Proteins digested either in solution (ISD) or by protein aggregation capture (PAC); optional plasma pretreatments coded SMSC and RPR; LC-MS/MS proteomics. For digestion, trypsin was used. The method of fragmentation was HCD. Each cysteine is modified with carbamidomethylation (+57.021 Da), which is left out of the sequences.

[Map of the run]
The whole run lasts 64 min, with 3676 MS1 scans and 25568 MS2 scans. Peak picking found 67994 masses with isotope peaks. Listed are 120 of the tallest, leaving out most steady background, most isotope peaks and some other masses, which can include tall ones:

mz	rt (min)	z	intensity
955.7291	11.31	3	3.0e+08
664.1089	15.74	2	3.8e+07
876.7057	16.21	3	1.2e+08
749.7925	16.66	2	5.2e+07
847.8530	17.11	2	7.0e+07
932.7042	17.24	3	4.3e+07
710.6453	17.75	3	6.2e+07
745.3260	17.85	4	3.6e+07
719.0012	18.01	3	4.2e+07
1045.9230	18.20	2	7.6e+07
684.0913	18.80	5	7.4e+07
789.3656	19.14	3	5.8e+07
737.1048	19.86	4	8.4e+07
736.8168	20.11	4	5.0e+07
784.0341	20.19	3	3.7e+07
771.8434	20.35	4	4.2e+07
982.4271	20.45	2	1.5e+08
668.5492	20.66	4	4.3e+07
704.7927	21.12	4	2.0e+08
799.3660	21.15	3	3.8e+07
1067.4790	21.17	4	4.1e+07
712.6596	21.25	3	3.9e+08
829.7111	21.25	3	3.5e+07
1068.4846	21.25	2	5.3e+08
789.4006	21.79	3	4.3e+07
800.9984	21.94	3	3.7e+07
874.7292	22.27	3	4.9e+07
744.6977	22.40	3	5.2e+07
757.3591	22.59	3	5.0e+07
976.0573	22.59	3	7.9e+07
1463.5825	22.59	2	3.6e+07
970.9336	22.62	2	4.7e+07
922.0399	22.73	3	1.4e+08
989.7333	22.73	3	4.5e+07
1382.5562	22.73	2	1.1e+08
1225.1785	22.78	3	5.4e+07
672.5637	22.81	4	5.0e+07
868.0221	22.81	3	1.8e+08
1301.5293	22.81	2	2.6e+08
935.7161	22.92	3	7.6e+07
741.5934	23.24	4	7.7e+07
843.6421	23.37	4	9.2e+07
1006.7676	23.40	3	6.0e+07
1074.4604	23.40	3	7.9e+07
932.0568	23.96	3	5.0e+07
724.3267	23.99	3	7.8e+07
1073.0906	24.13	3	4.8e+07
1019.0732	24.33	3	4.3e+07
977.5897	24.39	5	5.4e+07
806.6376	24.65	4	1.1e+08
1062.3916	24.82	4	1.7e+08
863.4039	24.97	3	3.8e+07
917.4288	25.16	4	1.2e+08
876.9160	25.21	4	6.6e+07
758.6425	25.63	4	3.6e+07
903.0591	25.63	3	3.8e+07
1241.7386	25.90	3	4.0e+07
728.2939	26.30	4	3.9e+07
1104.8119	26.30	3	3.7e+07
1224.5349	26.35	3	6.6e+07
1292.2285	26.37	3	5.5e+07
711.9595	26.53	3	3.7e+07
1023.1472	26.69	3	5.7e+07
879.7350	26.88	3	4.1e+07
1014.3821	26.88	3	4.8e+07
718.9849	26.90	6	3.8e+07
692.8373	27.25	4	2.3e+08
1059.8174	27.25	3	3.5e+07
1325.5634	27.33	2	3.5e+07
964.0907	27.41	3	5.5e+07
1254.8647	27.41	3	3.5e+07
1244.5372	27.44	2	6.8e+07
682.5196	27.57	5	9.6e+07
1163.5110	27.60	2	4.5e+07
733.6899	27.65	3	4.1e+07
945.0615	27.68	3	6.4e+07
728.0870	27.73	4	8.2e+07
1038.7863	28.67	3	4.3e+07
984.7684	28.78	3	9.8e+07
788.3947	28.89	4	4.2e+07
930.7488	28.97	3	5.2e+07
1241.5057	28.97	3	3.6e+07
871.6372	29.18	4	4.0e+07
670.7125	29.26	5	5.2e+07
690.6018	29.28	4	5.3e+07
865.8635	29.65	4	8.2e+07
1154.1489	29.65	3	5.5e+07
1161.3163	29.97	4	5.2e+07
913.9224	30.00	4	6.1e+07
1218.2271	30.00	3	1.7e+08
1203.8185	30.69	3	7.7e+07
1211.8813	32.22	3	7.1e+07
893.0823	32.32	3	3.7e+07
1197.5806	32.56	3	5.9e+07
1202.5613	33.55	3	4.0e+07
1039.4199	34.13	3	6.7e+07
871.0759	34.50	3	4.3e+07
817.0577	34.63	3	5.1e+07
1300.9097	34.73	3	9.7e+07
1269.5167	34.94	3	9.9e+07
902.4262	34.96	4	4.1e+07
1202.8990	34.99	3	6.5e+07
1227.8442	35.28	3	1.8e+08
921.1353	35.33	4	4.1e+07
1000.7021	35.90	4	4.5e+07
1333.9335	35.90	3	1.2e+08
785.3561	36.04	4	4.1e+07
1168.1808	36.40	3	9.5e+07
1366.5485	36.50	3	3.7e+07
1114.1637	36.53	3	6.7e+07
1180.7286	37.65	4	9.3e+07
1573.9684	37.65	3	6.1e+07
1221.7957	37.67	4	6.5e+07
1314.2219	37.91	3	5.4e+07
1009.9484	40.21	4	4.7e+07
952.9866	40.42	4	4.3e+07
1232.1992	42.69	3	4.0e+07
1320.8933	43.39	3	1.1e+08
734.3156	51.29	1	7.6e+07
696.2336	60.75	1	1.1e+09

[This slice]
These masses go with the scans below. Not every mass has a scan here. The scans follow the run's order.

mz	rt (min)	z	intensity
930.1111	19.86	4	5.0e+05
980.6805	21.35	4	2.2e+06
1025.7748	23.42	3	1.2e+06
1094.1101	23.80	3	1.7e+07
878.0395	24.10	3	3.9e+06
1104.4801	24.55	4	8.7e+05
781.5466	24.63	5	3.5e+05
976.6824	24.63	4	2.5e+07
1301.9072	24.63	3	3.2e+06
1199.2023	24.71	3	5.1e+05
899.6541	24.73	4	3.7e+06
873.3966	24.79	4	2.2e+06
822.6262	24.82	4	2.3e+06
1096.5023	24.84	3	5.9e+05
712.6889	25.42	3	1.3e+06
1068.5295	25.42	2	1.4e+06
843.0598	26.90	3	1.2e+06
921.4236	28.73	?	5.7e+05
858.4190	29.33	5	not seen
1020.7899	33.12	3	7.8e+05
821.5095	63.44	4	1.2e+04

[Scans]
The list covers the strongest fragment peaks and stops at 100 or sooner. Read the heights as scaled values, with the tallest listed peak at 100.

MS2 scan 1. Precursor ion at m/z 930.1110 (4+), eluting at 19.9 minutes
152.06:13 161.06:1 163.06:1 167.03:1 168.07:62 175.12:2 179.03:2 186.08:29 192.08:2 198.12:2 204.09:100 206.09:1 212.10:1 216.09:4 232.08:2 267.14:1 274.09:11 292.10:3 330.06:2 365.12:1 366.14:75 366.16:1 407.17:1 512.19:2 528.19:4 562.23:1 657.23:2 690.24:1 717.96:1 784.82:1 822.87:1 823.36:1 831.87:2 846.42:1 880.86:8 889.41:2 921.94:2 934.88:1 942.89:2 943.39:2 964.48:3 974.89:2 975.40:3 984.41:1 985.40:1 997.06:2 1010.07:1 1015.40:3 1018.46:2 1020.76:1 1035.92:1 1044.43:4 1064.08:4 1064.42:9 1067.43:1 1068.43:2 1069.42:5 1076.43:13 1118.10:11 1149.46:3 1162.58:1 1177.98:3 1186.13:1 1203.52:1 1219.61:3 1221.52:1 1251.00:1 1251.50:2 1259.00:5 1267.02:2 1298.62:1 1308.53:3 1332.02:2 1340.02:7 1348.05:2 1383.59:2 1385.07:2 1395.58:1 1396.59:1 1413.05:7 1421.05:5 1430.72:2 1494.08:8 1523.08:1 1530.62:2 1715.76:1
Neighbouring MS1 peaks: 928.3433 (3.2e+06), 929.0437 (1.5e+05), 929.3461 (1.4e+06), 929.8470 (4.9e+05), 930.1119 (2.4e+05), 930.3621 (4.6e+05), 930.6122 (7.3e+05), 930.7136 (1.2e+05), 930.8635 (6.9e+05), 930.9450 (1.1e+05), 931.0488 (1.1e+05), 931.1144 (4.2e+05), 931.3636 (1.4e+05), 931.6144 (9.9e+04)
Marked peaks: none made
First choice: unknown

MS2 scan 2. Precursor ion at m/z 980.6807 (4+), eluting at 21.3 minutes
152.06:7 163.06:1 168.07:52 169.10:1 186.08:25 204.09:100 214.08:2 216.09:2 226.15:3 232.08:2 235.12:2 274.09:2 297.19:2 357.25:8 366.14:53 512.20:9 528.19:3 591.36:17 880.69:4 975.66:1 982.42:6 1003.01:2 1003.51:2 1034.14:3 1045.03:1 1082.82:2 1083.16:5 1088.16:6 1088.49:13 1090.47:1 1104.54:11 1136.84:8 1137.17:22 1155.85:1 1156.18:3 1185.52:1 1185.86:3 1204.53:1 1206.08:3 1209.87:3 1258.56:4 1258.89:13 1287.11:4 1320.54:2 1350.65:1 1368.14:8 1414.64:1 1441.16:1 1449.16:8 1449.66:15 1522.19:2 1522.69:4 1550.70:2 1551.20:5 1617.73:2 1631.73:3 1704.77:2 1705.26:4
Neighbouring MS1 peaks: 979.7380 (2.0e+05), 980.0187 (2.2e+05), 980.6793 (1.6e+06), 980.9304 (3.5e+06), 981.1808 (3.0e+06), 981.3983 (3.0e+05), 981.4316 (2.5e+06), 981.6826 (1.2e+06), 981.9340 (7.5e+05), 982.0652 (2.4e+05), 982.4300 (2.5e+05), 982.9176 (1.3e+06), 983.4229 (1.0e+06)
Marked peaks: 357.25 [y3] | 591.36 [y5] | 169.10 [b2] | 297.19 [b3] | 1414.64 [b13] | 1350.65 [b13-CH4SO] | 1631.73 [b15-NH3] | 168.07 [ox HexNAc-2H2O] | 186.08 [ox HexNAc-H2O] | 204.09 [ox HexNAc] | 366.14 [ox HexHexNAc] | 512.20 [ox HexHexNAcFuc] | 528.19 [ox Hex2HexNAc] | 1003.01 [Y0²⁺] | 1104.54 [Y1²⁺] | 1206.08 [Y2²⁺] | 1287.11 [Y3²⁺] | 1368.14 [Y4²⁺] | 1449.16 [Y5²⁺] | 226.15 [int PK] | 235.12 [int PH] | 1003.51 [Y0²⁺+i] | 1449.66 [Y5²⁺+i]
First choice: APKPVEM[Oxidation]VENSTDPHPIK with an N-glycan of about 1915 Da, composition not settled (probable, 90%)

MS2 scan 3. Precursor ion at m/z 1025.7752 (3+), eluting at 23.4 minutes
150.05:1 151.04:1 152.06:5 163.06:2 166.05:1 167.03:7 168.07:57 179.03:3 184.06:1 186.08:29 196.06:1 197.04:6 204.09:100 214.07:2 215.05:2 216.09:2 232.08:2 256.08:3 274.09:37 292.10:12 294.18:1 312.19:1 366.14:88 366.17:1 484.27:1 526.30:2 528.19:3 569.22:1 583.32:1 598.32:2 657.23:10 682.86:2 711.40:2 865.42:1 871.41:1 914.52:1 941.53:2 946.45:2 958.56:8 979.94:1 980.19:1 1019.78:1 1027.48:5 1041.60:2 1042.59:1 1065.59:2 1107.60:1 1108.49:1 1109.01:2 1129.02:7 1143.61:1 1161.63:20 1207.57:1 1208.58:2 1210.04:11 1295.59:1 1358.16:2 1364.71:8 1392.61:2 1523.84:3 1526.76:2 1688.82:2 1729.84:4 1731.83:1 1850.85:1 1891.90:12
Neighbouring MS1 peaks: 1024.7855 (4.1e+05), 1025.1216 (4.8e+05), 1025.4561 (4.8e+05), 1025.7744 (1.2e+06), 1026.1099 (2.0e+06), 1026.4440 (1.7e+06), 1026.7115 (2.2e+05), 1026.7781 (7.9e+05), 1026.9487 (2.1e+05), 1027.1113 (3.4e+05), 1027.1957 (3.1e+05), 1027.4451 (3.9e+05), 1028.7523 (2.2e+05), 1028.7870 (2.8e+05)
Marked peaks: 312.19 [b3] | 484.27 [b5] | 598.32 [b6] | 711.40 [b7] | 294.18 [b3-H2O] | 168.07 [ox HexNAc-2H2O] | 186.08 [ox HexNAc-H2O] | 204.09 [ox HexNAc] | 274.09 [ox NeuAc-H2O] | 292.10 [ox NeuAc] | 366.14 [ox HexHexNAc] | 528.19 [ox Hex2HexNAc] | 657.23 [ox HexHexNAcNeuAc] | 682.86 [Y2²⁺] | 958.56 [Y0] | 1161.63 [Y1] | 1364.71 [Y2] | 1526.76 [Y3] | 1688.82 [Y4] | 1850.85 [Y5]
First choice: TPLTAN[Glycan:HexNAc5Hex5NeuAc1]ITK (probable, 90%)

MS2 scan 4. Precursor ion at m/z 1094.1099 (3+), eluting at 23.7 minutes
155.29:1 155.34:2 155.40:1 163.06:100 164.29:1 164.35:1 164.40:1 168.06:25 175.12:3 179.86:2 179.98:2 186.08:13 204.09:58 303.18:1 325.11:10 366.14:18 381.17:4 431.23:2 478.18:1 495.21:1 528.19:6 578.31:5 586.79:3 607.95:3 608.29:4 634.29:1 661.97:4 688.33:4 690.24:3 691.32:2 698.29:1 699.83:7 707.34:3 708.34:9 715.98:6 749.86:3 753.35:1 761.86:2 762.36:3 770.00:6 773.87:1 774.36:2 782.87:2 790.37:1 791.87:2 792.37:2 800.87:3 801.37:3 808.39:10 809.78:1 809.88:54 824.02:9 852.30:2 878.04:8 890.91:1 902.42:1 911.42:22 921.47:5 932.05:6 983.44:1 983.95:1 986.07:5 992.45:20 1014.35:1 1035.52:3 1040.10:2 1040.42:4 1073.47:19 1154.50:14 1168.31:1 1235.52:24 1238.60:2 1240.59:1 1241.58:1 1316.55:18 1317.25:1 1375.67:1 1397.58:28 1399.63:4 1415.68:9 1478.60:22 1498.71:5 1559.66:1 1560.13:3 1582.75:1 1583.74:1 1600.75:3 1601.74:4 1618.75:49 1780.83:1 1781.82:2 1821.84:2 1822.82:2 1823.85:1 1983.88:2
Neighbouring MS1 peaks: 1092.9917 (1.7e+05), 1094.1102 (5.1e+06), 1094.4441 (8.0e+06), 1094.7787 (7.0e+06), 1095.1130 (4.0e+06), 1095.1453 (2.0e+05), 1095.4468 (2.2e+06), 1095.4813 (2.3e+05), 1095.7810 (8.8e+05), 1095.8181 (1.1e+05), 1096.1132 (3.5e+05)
Marked peaks: 175.12 [y1] | 303.18 [y2] | 431.23 [y3] | 578.31 [y4] | 707.34 [y5] | 808.39 [y6] | 921.47 [y7] | 1035.52 [y8] | 586.79 [y9²⁺] | 381.17 [b3] | 495.21 [b4] | 608.29 [b5] | 1241.58 [b10] | 790.37 [y6-H2O] | 478.18 [b4-NH3] | 691.32 [b6-H2O] | 168.06 [ox HexNAc-2H2O] | 186.08 [ox HexNAc-H2O] | 204.09 [ox HexNAc] | 366.14 [ox HexHexNAc] | 528.19 [ox Hex2HexNAc] | 607.95 [Y2³⁺] | 661.97 [Y3³⁺] | 708.34 [Y0²⁺] | 715.98 [Y4³⁺] | 770.00 [Y5³⁺] | 809.88 [Y1²⁺] | 911.42 [Y2²⁺] | 992.45 [Y3²⁺] | 1073.47 [Y4²⁺] | 1154.50 [Y5²⁺] | 1415.68 [Y0] | 1618.75 [Y1] | 1821.84 [Y2] | 1983.88 [Y3]
First choice: WGHN[Glycan:HexNAc2Hex9]ITEFQQR (probable, 90%)

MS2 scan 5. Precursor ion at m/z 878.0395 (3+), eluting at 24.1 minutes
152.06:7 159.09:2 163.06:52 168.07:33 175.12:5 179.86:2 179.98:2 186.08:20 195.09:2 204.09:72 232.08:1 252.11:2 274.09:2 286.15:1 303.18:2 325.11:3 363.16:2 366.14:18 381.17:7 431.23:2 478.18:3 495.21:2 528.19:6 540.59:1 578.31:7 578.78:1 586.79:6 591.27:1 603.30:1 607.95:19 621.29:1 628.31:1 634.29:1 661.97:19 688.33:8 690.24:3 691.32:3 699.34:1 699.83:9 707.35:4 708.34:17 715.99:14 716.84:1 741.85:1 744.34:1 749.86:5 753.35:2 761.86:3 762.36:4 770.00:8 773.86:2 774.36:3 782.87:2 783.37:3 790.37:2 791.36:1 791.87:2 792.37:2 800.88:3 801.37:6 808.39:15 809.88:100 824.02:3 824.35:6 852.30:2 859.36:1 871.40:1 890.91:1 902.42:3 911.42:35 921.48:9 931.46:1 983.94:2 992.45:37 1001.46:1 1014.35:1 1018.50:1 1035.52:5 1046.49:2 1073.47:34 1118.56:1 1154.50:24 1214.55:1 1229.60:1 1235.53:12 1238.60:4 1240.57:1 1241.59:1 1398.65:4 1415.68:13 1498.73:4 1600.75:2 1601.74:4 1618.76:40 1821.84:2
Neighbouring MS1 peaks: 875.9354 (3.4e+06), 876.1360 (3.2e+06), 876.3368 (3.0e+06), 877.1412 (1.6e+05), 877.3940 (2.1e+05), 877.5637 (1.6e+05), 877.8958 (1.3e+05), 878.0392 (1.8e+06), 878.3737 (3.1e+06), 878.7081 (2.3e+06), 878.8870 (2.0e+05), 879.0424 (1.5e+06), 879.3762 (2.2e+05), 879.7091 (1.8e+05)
Marked peaks: 175.12 [y1] | 303.18 [y2] | 431.23 [y3] | 578.31 [y4] | 707.35 [y5] | 808.39 [y6] | 921.48 [y7] | 1035.52 [y8] | 586.79 [y9²⁺] | 1229.60 [y10] | 381.17 [b3] | 495.21 [b4] | 621.29 [b10²⁺] | 286.15 [y2-NH3] | 791.36 [y6-NH3] | 1018.50 [y8-NH3] | 363.16 [b3-H2O] | 478.18 [b4-NH3] | 591.27 [b5-NH3] | 168.07 [ox HexNAc-2H2O] | 186.08 [ox HexNAc-H2O] | 204.09 [ox HexNAc] | 366.14 [ox HexHexNAc] | 528.19 [ox Hex2HexNAc] | 607.95 [Y2³⁺] | 661.97 [Y3³⁺] | 708.34 [Y0²⁺] | 715.99 [Y4³⁺] | 770.00 [Y5³⁺] | 809.88 [Y1²⁺] | 911.42 [Y2²⁺] | 992.45 [Y3²⁺] | 1073.47 [Y4²⁺] | 1154.50 [Y5²⁺] | 1415.68 [Y0] | 1618.76 [Y1] | 1821.84 [Y2] | 195.09 [int GH] | 252.11 [int HN] | 159.09 [immonium W]
First choice: WGHN[Glycan:HexNAc2Hex5]ITEFQQR (probable, 90%)

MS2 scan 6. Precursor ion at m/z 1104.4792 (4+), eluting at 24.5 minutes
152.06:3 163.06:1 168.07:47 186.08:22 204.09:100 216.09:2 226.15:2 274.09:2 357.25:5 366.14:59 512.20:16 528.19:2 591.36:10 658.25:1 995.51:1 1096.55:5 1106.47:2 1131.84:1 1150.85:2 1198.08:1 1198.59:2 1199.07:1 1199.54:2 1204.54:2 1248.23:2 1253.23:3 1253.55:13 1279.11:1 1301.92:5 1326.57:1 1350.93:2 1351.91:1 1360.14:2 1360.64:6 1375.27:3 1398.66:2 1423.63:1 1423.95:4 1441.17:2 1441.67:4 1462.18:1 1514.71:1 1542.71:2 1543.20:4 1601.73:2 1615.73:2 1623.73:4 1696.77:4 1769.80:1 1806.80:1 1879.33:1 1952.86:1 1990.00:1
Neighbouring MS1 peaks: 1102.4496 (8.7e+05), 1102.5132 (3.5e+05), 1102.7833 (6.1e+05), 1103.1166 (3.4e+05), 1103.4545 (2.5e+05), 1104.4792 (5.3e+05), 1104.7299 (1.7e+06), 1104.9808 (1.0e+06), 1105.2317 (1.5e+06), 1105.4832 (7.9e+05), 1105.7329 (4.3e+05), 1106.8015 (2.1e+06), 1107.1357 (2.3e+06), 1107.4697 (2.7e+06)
Marked peaks: none made
First choice: unidentified

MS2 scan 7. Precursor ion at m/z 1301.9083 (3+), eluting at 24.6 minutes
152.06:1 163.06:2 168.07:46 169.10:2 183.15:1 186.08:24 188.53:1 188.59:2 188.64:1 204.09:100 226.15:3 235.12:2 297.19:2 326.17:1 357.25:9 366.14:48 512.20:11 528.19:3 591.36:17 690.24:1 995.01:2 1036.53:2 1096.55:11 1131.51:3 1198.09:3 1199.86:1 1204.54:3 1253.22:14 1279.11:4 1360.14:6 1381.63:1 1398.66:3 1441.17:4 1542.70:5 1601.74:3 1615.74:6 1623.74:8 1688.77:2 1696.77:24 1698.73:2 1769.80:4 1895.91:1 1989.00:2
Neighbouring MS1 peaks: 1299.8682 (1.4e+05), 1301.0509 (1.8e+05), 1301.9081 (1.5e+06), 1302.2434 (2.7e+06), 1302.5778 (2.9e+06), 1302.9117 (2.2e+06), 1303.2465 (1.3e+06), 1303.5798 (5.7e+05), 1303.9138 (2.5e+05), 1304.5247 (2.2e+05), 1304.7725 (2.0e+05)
Marked peaks: 357.25 [y3] | 591.36 [y5] | 169.10 [b2] | 297.19 [b3] | 1398.66 [b13] | 1381.63 [b13-NH3] | 1615.74 [b15-NH3] | 168.07 [ox HexNAc-2H2O] | 186.08 [ox HexNAc-H2O] | 204.09 [ox HexNAc] | 366.14 [ox HexHexNAc] | 512.20 [ox HexHexNAcFuc] | 528.19 [ox Hex2HexNAc] | 995.01 [Y0²⁺] | 1096.55 [Y1²⁺] | 1198.09 [Y2²⁺] | 1279.11 [Y3²⁺] | 1360.14 [Y4²⁺] | 1441.17 [Y5²⁺] | 1989.00 [Y0] | 226.15 [int PK] | 235.12 [int PH] | 326.17 [int PVE]
First choice: APKPVEMVENSTDPHPIK, glycosylated (about 1915 Da of glycan, composition uncertain) (probable, 90%)

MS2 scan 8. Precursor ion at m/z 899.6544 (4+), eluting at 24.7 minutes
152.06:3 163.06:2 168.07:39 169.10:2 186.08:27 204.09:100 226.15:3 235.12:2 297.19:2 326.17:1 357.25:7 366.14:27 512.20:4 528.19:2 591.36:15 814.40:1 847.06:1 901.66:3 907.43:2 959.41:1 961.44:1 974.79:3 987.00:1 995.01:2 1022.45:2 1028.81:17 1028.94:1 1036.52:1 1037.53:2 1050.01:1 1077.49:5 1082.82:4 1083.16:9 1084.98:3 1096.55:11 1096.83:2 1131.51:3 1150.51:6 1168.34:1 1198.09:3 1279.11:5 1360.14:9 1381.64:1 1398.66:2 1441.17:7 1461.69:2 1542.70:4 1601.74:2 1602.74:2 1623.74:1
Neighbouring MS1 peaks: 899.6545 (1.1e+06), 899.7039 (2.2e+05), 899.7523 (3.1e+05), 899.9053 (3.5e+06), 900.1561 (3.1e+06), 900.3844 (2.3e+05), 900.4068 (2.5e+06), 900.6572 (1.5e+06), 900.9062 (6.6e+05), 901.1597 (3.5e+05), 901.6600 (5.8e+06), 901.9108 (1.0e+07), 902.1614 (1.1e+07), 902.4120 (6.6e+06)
Marked peaks: 357.25 [y3] | 591.36 [y5] | 169.10 [b2] | 297.19 [b3] | 1398.66 [b13] | 1381.64 [b13-NH3] | 168.07 [ox HexNAc-2H2O] | 186.08 [ox HexNAc-H2O] | 204.09 [ox HexNAc] | 366.14 [ox HexHexNAc] | 512.20 [ox HexHexNAcFuc] | 528.19 [ox Hex2HexNAc] | 995.01 [Y0²⁺] | 1096.55 [Y1²⁺] | 1198.09 [Y2²⁺] | 1279.11 [Y3²⁺] | 1360.14 [Y4²⁺] | 1441.17 [Y5²⁺] | 226.15 [int PK] | 235.12 [int PH] | 326.17 [int PVE]
First choice: APKPVEMVEN[Glycan:HexNAc4Hex4Fuc1]STDPHPIK (probable, 90%)

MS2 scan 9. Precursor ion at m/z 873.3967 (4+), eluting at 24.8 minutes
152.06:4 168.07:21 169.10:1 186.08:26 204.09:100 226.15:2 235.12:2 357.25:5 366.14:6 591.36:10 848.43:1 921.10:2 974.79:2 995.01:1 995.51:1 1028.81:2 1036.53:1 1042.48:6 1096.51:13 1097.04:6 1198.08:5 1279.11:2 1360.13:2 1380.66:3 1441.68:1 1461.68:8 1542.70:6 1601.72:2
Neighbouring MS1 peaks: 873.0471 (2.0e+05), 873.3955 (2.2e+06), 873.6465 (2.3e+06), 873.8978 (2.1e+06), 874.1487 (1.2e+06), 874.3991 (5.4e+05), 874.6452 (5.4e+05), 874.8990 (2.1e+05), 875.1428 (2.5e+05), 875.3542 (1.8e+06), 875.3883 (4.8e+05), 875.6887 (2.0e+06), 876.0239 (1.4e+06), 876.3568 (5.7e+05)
Marked peaks: none made
First choice: unassigned

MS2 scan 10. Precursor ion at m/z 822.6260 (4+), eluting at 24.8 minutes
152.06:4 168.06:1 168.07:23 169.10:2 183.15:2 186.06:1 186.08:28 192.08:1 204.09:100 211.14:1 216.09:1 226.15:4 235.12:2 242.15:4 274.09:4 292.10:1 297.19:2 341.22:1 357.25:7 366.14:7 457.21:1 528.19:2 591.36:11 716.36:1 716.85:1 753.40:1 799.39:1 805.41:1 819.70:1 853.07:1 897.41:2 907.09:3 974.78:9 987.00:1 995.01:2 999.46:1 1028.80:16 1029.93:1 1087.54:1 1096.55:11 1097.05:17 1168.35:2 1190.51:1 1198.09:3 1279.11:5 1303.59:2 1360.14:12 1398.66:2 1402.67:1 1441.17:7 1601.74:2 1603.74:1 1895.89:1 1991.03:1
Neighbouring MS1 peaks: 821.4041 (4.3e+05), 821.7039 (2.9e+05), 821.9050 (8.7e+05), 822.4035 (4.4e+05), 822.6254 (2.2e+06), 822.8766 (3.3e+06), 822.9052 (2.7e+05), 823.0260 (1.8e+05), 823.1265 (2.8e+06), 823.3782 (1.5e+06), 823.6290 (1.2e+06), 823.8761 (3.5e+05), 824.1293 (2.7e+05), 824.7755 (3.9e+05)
Marked peaks: 357.25 [y3] | 591.36 [y5] | 169.10 [b2] | 297.19 [b3] | 753.40 [b7] | 1398.66 [b13] | 168.07 [ox HexNAc-2H2O] | 186.08 [ox HexNAc-H2O] | 204.09 [ox HexNAc] | 366.14 [ox HexHexNAc] | 528.19 [ox Hex2HexNAc] | 853.07 [Y3³⁺] | 907.09 [Y4³⁺] | 995.01 [Y0²⁺] | 1096.55 [Y1²⁺] | 1198.09 [Y2²⁺] | 1279.11 [Y3²⁺] | 1360.14 [Y4²⁺] | 1441.17 [Y5²⁺] | 183.15 [int PI-CO] | 211.14 [int PI] | 226.15 [int PK] | 235.12 [int PH] | 457.21 [int PVEM] | 1097.05 [Y1²⁺+i]
First choice: APKPVEMVENSTDPHPIK carrying about 1298 Da of N-glycan of unsettled composition (probable, 90%)

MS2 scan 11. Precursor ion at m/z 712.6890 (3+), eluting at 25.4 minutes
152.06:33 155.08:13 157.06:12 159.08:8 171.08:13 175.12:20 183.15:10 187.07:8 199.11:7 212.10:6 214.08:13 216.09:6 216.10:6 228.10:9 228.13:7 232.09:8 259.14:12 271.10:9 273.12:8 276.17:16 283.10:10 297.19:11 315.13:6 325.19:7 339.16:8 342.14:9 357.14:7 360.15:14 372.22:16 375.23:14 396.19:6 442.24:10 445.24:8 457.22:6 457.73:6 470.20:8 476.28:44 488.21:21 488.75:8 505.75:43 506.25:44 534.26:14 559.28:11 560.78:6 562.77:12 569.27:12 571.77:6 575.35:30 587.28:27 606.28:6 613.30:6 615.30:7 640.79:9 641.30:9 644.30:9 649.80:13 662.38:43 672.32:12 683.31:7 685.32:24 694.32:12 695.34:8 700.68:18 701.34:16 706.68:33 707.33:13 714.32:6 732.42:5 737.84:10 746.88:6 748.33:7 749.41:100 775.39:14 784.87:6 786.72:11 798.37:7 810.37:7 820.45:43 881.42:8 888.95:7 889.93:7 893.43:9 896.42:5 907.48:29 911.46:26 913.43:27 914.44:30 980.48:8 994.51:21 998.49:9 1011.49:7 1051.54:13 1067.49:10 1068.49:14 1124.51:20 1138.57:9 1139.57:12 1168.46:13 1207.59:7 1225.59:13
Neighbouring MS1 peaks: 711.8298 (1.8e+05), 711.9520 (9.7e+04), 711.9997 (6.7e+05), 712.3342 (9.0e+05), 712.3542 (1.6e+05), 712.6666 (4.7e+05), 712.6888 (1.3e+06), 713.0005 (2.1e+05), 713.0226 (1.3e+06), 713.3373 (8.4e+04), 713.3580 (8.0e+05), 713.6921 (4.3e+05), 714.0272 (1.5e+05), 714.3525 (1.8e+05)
Marked peaks: 175.12 [y1] | 276.17 [y2] | 375.23 [y3] | 476.28 [y4] | 575.35 [y5] | 662.38 [y6] | 749.41 [y7] | 820.45 [y8] | 907.48 [y9] | 994.51 [y10] | 1051.54 [y11] | 1138.57 [y12] | 1225.59 [y13] | 613.30 [y13²⁺] | 746.88 [y16²⁺] | 775.39 [y17²⁺] | 888.95 [y19²⁺] | 232.09 [b3] | 360.15 [b5] | 488.21 [b6] | 587.28 [b7] | 644.30 [b8] | 798.37 [b10] | 911.46 [b11] | 998.49 [b12] | 259.14 [y2-NH3] | 445.24 [y9-H2O²⁺] | 488.75 [y10-H2O²⁺] | 560.78 [y12-H2O²⁺] | 1207.59 [y13-H2O] | 214.08 [b3-H2O] | 271.10 [b4-H2O] | 342.14 [b5-H2O] | 470.20 [b6-H2O] | 569.27 [b7-H2O] | 683.31 [b9-H2O] | 980.48 [b12-H2O] | 1068.49 [b13-NH3] | 559.28 [a7] | 706.68 [p-H2O³⁺] | 155.08 [int GP] | 159.08 [int SA] | 212.10 [int GGP] | 216.10 [int SGA] | 228.13 [int QV] | 273.12 [int GSGA] | 325.19 [int GGPI] | 1139.57 [y12+i]
First choice: SGSGAQVGGPISSGSSASSVTVTR (confident, 99%)

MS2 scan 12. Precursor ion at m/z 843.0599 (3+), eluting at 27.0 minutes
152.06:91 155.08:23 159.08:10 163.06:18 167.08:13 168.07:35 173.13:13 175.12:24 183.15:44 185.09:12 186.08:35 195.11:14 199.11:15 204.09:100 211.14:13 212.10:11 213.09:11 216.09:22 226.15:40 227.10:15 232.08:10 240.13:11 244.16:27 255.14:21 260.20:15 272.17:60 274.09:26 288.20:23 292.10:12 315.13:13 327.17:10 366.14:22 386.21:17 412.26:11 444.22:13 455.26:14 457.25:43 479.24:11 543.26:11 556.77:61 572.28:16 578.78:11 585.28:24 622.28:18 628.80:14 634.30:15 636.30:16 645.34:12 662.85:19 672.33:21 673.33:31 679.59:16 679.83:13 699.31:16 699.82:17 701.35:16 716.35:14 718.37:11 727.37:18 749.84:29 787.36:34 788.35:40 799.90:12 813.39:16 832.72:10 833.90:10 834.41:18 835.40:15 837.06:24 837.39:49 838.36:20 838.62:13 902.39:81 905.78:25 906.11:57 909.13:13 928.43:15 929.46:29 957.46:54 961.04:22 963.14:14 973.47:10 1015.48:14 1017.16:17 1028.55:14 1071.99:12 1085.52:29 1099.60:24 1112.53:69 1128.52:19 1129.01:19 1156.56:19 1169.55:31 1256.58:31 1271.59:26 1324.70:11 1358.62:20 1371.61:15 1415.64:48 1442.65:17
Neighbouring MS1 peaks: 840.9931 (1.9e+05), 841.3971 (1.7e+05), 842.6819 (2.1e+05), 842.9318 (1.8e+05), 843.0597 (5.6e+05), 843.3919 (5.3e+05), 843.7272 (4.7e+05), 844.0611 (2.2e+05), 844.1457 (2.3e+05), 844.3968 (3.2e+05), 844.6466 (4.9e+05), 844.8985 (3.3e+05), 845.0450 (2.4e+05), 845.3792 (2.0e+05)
Marked peaks: 175.12 [y1] | 272.17 [y2] | 386.21 [y3] | 457.25 [y4] | 572.28 [y5] | 673.33 [y6] | 788.35 [y7] | 902.39 [y8] | 1015.48 [y9] | 1112.53 [y10] | 556.77 [y10²⁺] | 1169.55 [y11] | 585.28 [y11²⁺] | 1256.58 [y12] | 628.80 [y12²⁺] | 1371.61 [y13] | 1442.65 [y14] | 928.43 [y18²⁺] | 444.22 [b4] | 672.33 [b6] | 787.36 [b7] | 957.46 [b9] | 479.24 [b9²⁺] | 1085.52 [b10] | 543.26 [b10²⁺] | 1156.56 [b11] | 578.78 [b11²⁺] | 1271.59 [b12] | 636.30 [b12²⁺] | 1358.62 [b13] | 1415.64 [b14] | 813.39 [b16²⁺] | 255.14 [y2-NH3] | 699.31 [b14-H2O²⁺] | 929.46 [a9] | 837.06 [p-H2O³⁺] | 837.39 [p-NH3³⁺] | 155.08 [int GP] | 159.08 [int GT] | 183.15 [int PI-CO] | 211.14 [int PI] | 212.10 [int NP] | 315.13 [int QAD] | 699.82 [b14-H2O²⁺+i]
First choice: RGTELDDGIQADSGPINDTDANPR (confident, 99%)

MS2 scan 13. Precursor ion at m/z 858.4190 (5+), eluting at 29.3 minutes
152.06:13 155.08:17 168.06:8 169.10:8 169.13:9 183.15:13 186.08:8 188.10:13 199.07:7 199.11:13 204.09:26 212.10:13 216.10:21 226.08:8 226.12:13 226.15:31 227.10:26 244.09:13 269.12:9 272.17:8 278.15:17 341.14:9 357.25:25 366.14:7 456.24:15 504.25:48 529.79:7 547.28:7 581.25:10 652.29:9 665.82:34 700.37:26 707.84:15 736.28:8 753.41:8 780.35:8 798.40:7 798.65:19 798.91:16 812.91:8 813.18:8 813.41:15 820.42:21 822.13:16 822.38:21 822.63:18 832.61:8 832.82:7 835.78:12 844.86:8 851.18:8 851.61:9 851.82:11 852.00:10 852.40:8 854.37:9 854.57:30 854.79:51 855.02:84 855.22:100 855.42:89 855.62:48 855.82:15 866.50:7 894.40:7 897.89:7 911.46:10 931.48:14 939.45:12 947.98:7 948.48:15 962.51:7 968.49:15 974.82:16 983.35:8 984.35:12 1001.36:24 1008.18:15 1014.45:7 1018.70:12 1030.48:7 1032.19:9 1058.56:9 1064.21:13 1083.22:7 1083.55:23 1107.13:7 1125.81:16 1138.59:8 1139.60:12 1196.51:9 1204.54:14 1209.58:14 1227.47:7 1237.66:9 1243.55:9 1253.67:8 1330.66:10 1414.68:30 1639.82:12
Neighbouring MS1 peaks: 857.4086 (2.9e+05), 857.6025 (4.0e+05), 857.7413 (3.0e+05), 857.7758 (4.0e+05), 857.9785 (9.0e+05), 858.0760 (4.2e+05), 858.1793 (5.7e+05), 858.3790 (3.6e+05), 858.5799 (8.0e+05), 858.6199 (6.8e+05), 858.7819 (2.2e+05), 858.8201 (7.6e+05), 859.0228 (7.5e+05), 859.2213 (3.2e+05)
Marked peaks: 272.17 [y2] | 1030.48 [y9] | 1204.54 [y11] | 1414.68 [y13] | 707.84 [y13²⁺] | 1639.82 [y15] | 820.42 [y15²⁺] | 547.28 [y15³⁺] | 835.78 [y23³⁺] | 931.48 [y26³⁺] | 1008.18 [y28³⁺] | 1064.21 [y30³⁺] | 1083.22 [y31³⁺] | 832.61 [y39⁵⁺] | 227.10 [b2] | 169.10 [b3-H2O²⁺] | 581.25 [b5-H2O] | 652.29 [b6-H2O] | 780.35 [b7-H2O] | 199.11 [a2] | 226.08 [int GGE-H2O] | 226.12 [int GPA] | 244.09 [int GGE] | 832.82 [y39⁵⁺+i] | 1083.55 [y31³⁺+i]
First choice: EPKDEAQNEGPATESEAPLKEDGLLPKPLSSGGEEEEKPR (probable, 90%)

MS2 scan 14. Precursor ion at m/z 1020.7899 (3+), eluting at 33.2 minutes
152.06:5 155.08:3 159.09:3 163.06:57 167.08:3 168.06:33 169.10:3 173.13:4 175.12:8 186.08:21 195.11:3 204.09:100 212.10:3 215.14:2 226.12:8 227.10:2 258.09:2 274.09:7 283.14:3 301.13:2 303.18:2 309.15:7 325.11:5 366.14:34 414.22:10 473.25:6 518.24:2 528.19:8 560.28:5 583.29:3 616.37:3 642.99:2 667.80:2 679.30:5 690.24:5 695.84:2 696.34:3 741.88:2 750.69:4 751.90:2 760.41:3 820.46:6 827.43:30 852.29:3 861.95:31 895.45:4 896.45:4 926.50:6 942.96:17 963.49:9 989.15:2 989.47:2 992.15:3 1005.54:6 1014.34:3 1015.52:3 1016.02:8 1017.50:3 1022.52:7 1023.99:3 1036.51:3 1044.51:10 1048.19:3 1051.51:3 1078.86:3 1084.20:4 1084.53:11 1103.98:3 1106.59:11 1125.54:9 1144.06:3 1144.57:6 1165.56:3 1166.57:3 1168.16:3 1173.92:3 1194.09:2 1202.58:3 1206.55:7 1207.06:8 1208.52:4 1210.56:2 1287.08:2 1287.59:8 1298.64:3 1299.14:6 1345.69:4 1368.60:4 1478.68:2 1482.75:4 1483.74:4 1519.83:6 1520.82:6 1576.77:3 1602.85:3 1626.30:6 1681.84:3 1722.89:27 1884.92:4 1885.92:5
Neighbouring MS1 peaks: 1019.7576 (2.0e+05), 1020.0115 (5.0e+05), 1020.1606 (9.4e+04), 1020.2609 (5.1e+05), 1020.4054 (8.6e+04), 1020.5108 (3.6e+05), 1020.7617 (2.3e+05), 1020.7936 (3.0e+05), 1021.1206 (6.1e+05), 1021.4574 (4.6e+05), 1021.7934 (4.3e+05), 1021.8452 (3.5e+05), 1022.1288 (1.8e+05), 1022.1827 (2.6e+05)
Marked peaks: 175.12 [y1] | 303.18 [y2] | 616.37 [y5] | 820.46 [y7] | 1005.54 [y9] | 1106.59 [y10] | 173.13 [a2] | 168.06 [ox HexNAc-2H2O] | 186.08 [ox HexNAc-H2O] | 204.09 [ox HexNAc] | 366.14 [ox HexHexNAc] | 528.19 [ox Hex2HexNAc] | 750.69 [Y4³⁺] | 760.41 [Y0²⁺] | 861.95 [Y1²⁺] | 963.49 [Y2²⁺] | 1044.51 [Y3²⁺] | 1125.54 [Y4²⁺] | 1722.89 [Y1]
First choice: SINVTGQGFSLIQR with an N-glycan of about 1541 Da, composition not settled (probable, 90%)

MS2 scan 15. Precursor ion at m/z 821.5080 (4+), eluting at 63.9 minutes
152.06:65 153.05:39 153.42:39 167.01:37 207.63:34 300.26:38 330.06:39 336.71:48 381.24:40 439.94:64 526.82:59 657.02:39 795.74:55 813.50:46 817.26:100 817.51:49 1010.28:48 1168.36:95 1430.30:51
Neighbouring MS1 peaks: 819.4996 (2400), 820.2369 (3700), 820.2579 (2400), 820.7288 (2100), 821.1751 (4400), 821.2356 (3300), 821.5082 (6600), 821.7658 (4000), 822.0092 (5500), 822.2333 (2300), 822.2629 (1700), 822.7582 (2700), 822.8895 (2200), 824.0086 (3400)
Marked peaks: none made
First choice: not identified

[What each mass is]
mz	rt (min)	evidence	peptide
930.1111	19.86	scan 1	no label
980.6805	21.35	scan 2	APKPVEM[Oxidation]VENSTDPHPIK carrying about 1915 Da of N-glycan of unsettled composition
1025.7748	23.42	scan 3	TPLTAN[Glycan:HexNAc5Hex5NeuAc1]ITK
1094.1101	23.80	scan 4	WGHN[Glycan:HexNAc2Hex9]ITEFQQR
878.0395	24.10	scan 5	WGHN[Glycan:HexNAc2Hex5]ITEFQQR
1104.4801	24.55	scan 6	no label
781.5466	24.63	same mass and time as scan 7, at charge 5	APKPVEMVENSTDPHPIK carrying about 1915 Da of N-glycan of unsettled composition
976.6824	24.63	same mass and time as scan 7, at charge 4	APKPVEMVENSTDPHPIK with an N-glycan of about 1915 Da, composition not settled
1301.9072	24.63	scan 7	APKPVEMVENSTDPHPIK with an N-glycan of about 1915 Da, composition not settled
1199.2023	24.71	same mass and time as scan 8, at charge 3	APKPVEMVEN[Glycan:HexNAc4Hex4Fuc1]STDPHPIK
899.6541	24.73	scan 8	APKPVEMVEN[Glycan:HexNAc4Hex4Fuc1]STDPHPIK
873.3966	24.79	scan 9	no label
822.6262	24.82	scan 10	APKPVEMVENSTDPHPIK carrying about 1298 Da of N-glycan of unsettled composition
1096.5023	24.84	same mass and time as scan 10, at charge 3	APKPVEMVENSTDPHPIK carrying about 1298 Da of N-glycan of unsettled composition
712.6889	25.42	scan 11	SGSGAQVGGPISSGSSASSVTVTR
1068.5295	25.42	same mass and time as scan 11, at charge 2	SGSGAQVGGPISSGSSASSVTVTR
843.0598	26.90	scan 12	RGTELDDGIQADSGPINDTDANPR
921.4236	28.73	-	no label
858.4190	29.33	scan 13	EPKDEAQNEGPATESEAPLKEDGLLPKPLSSGGEEEEKPR
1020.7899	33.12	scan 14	SINVTGQGFSLIQR with an N-glycan of about 1541 Da, composition not settled
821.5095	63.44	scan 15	no label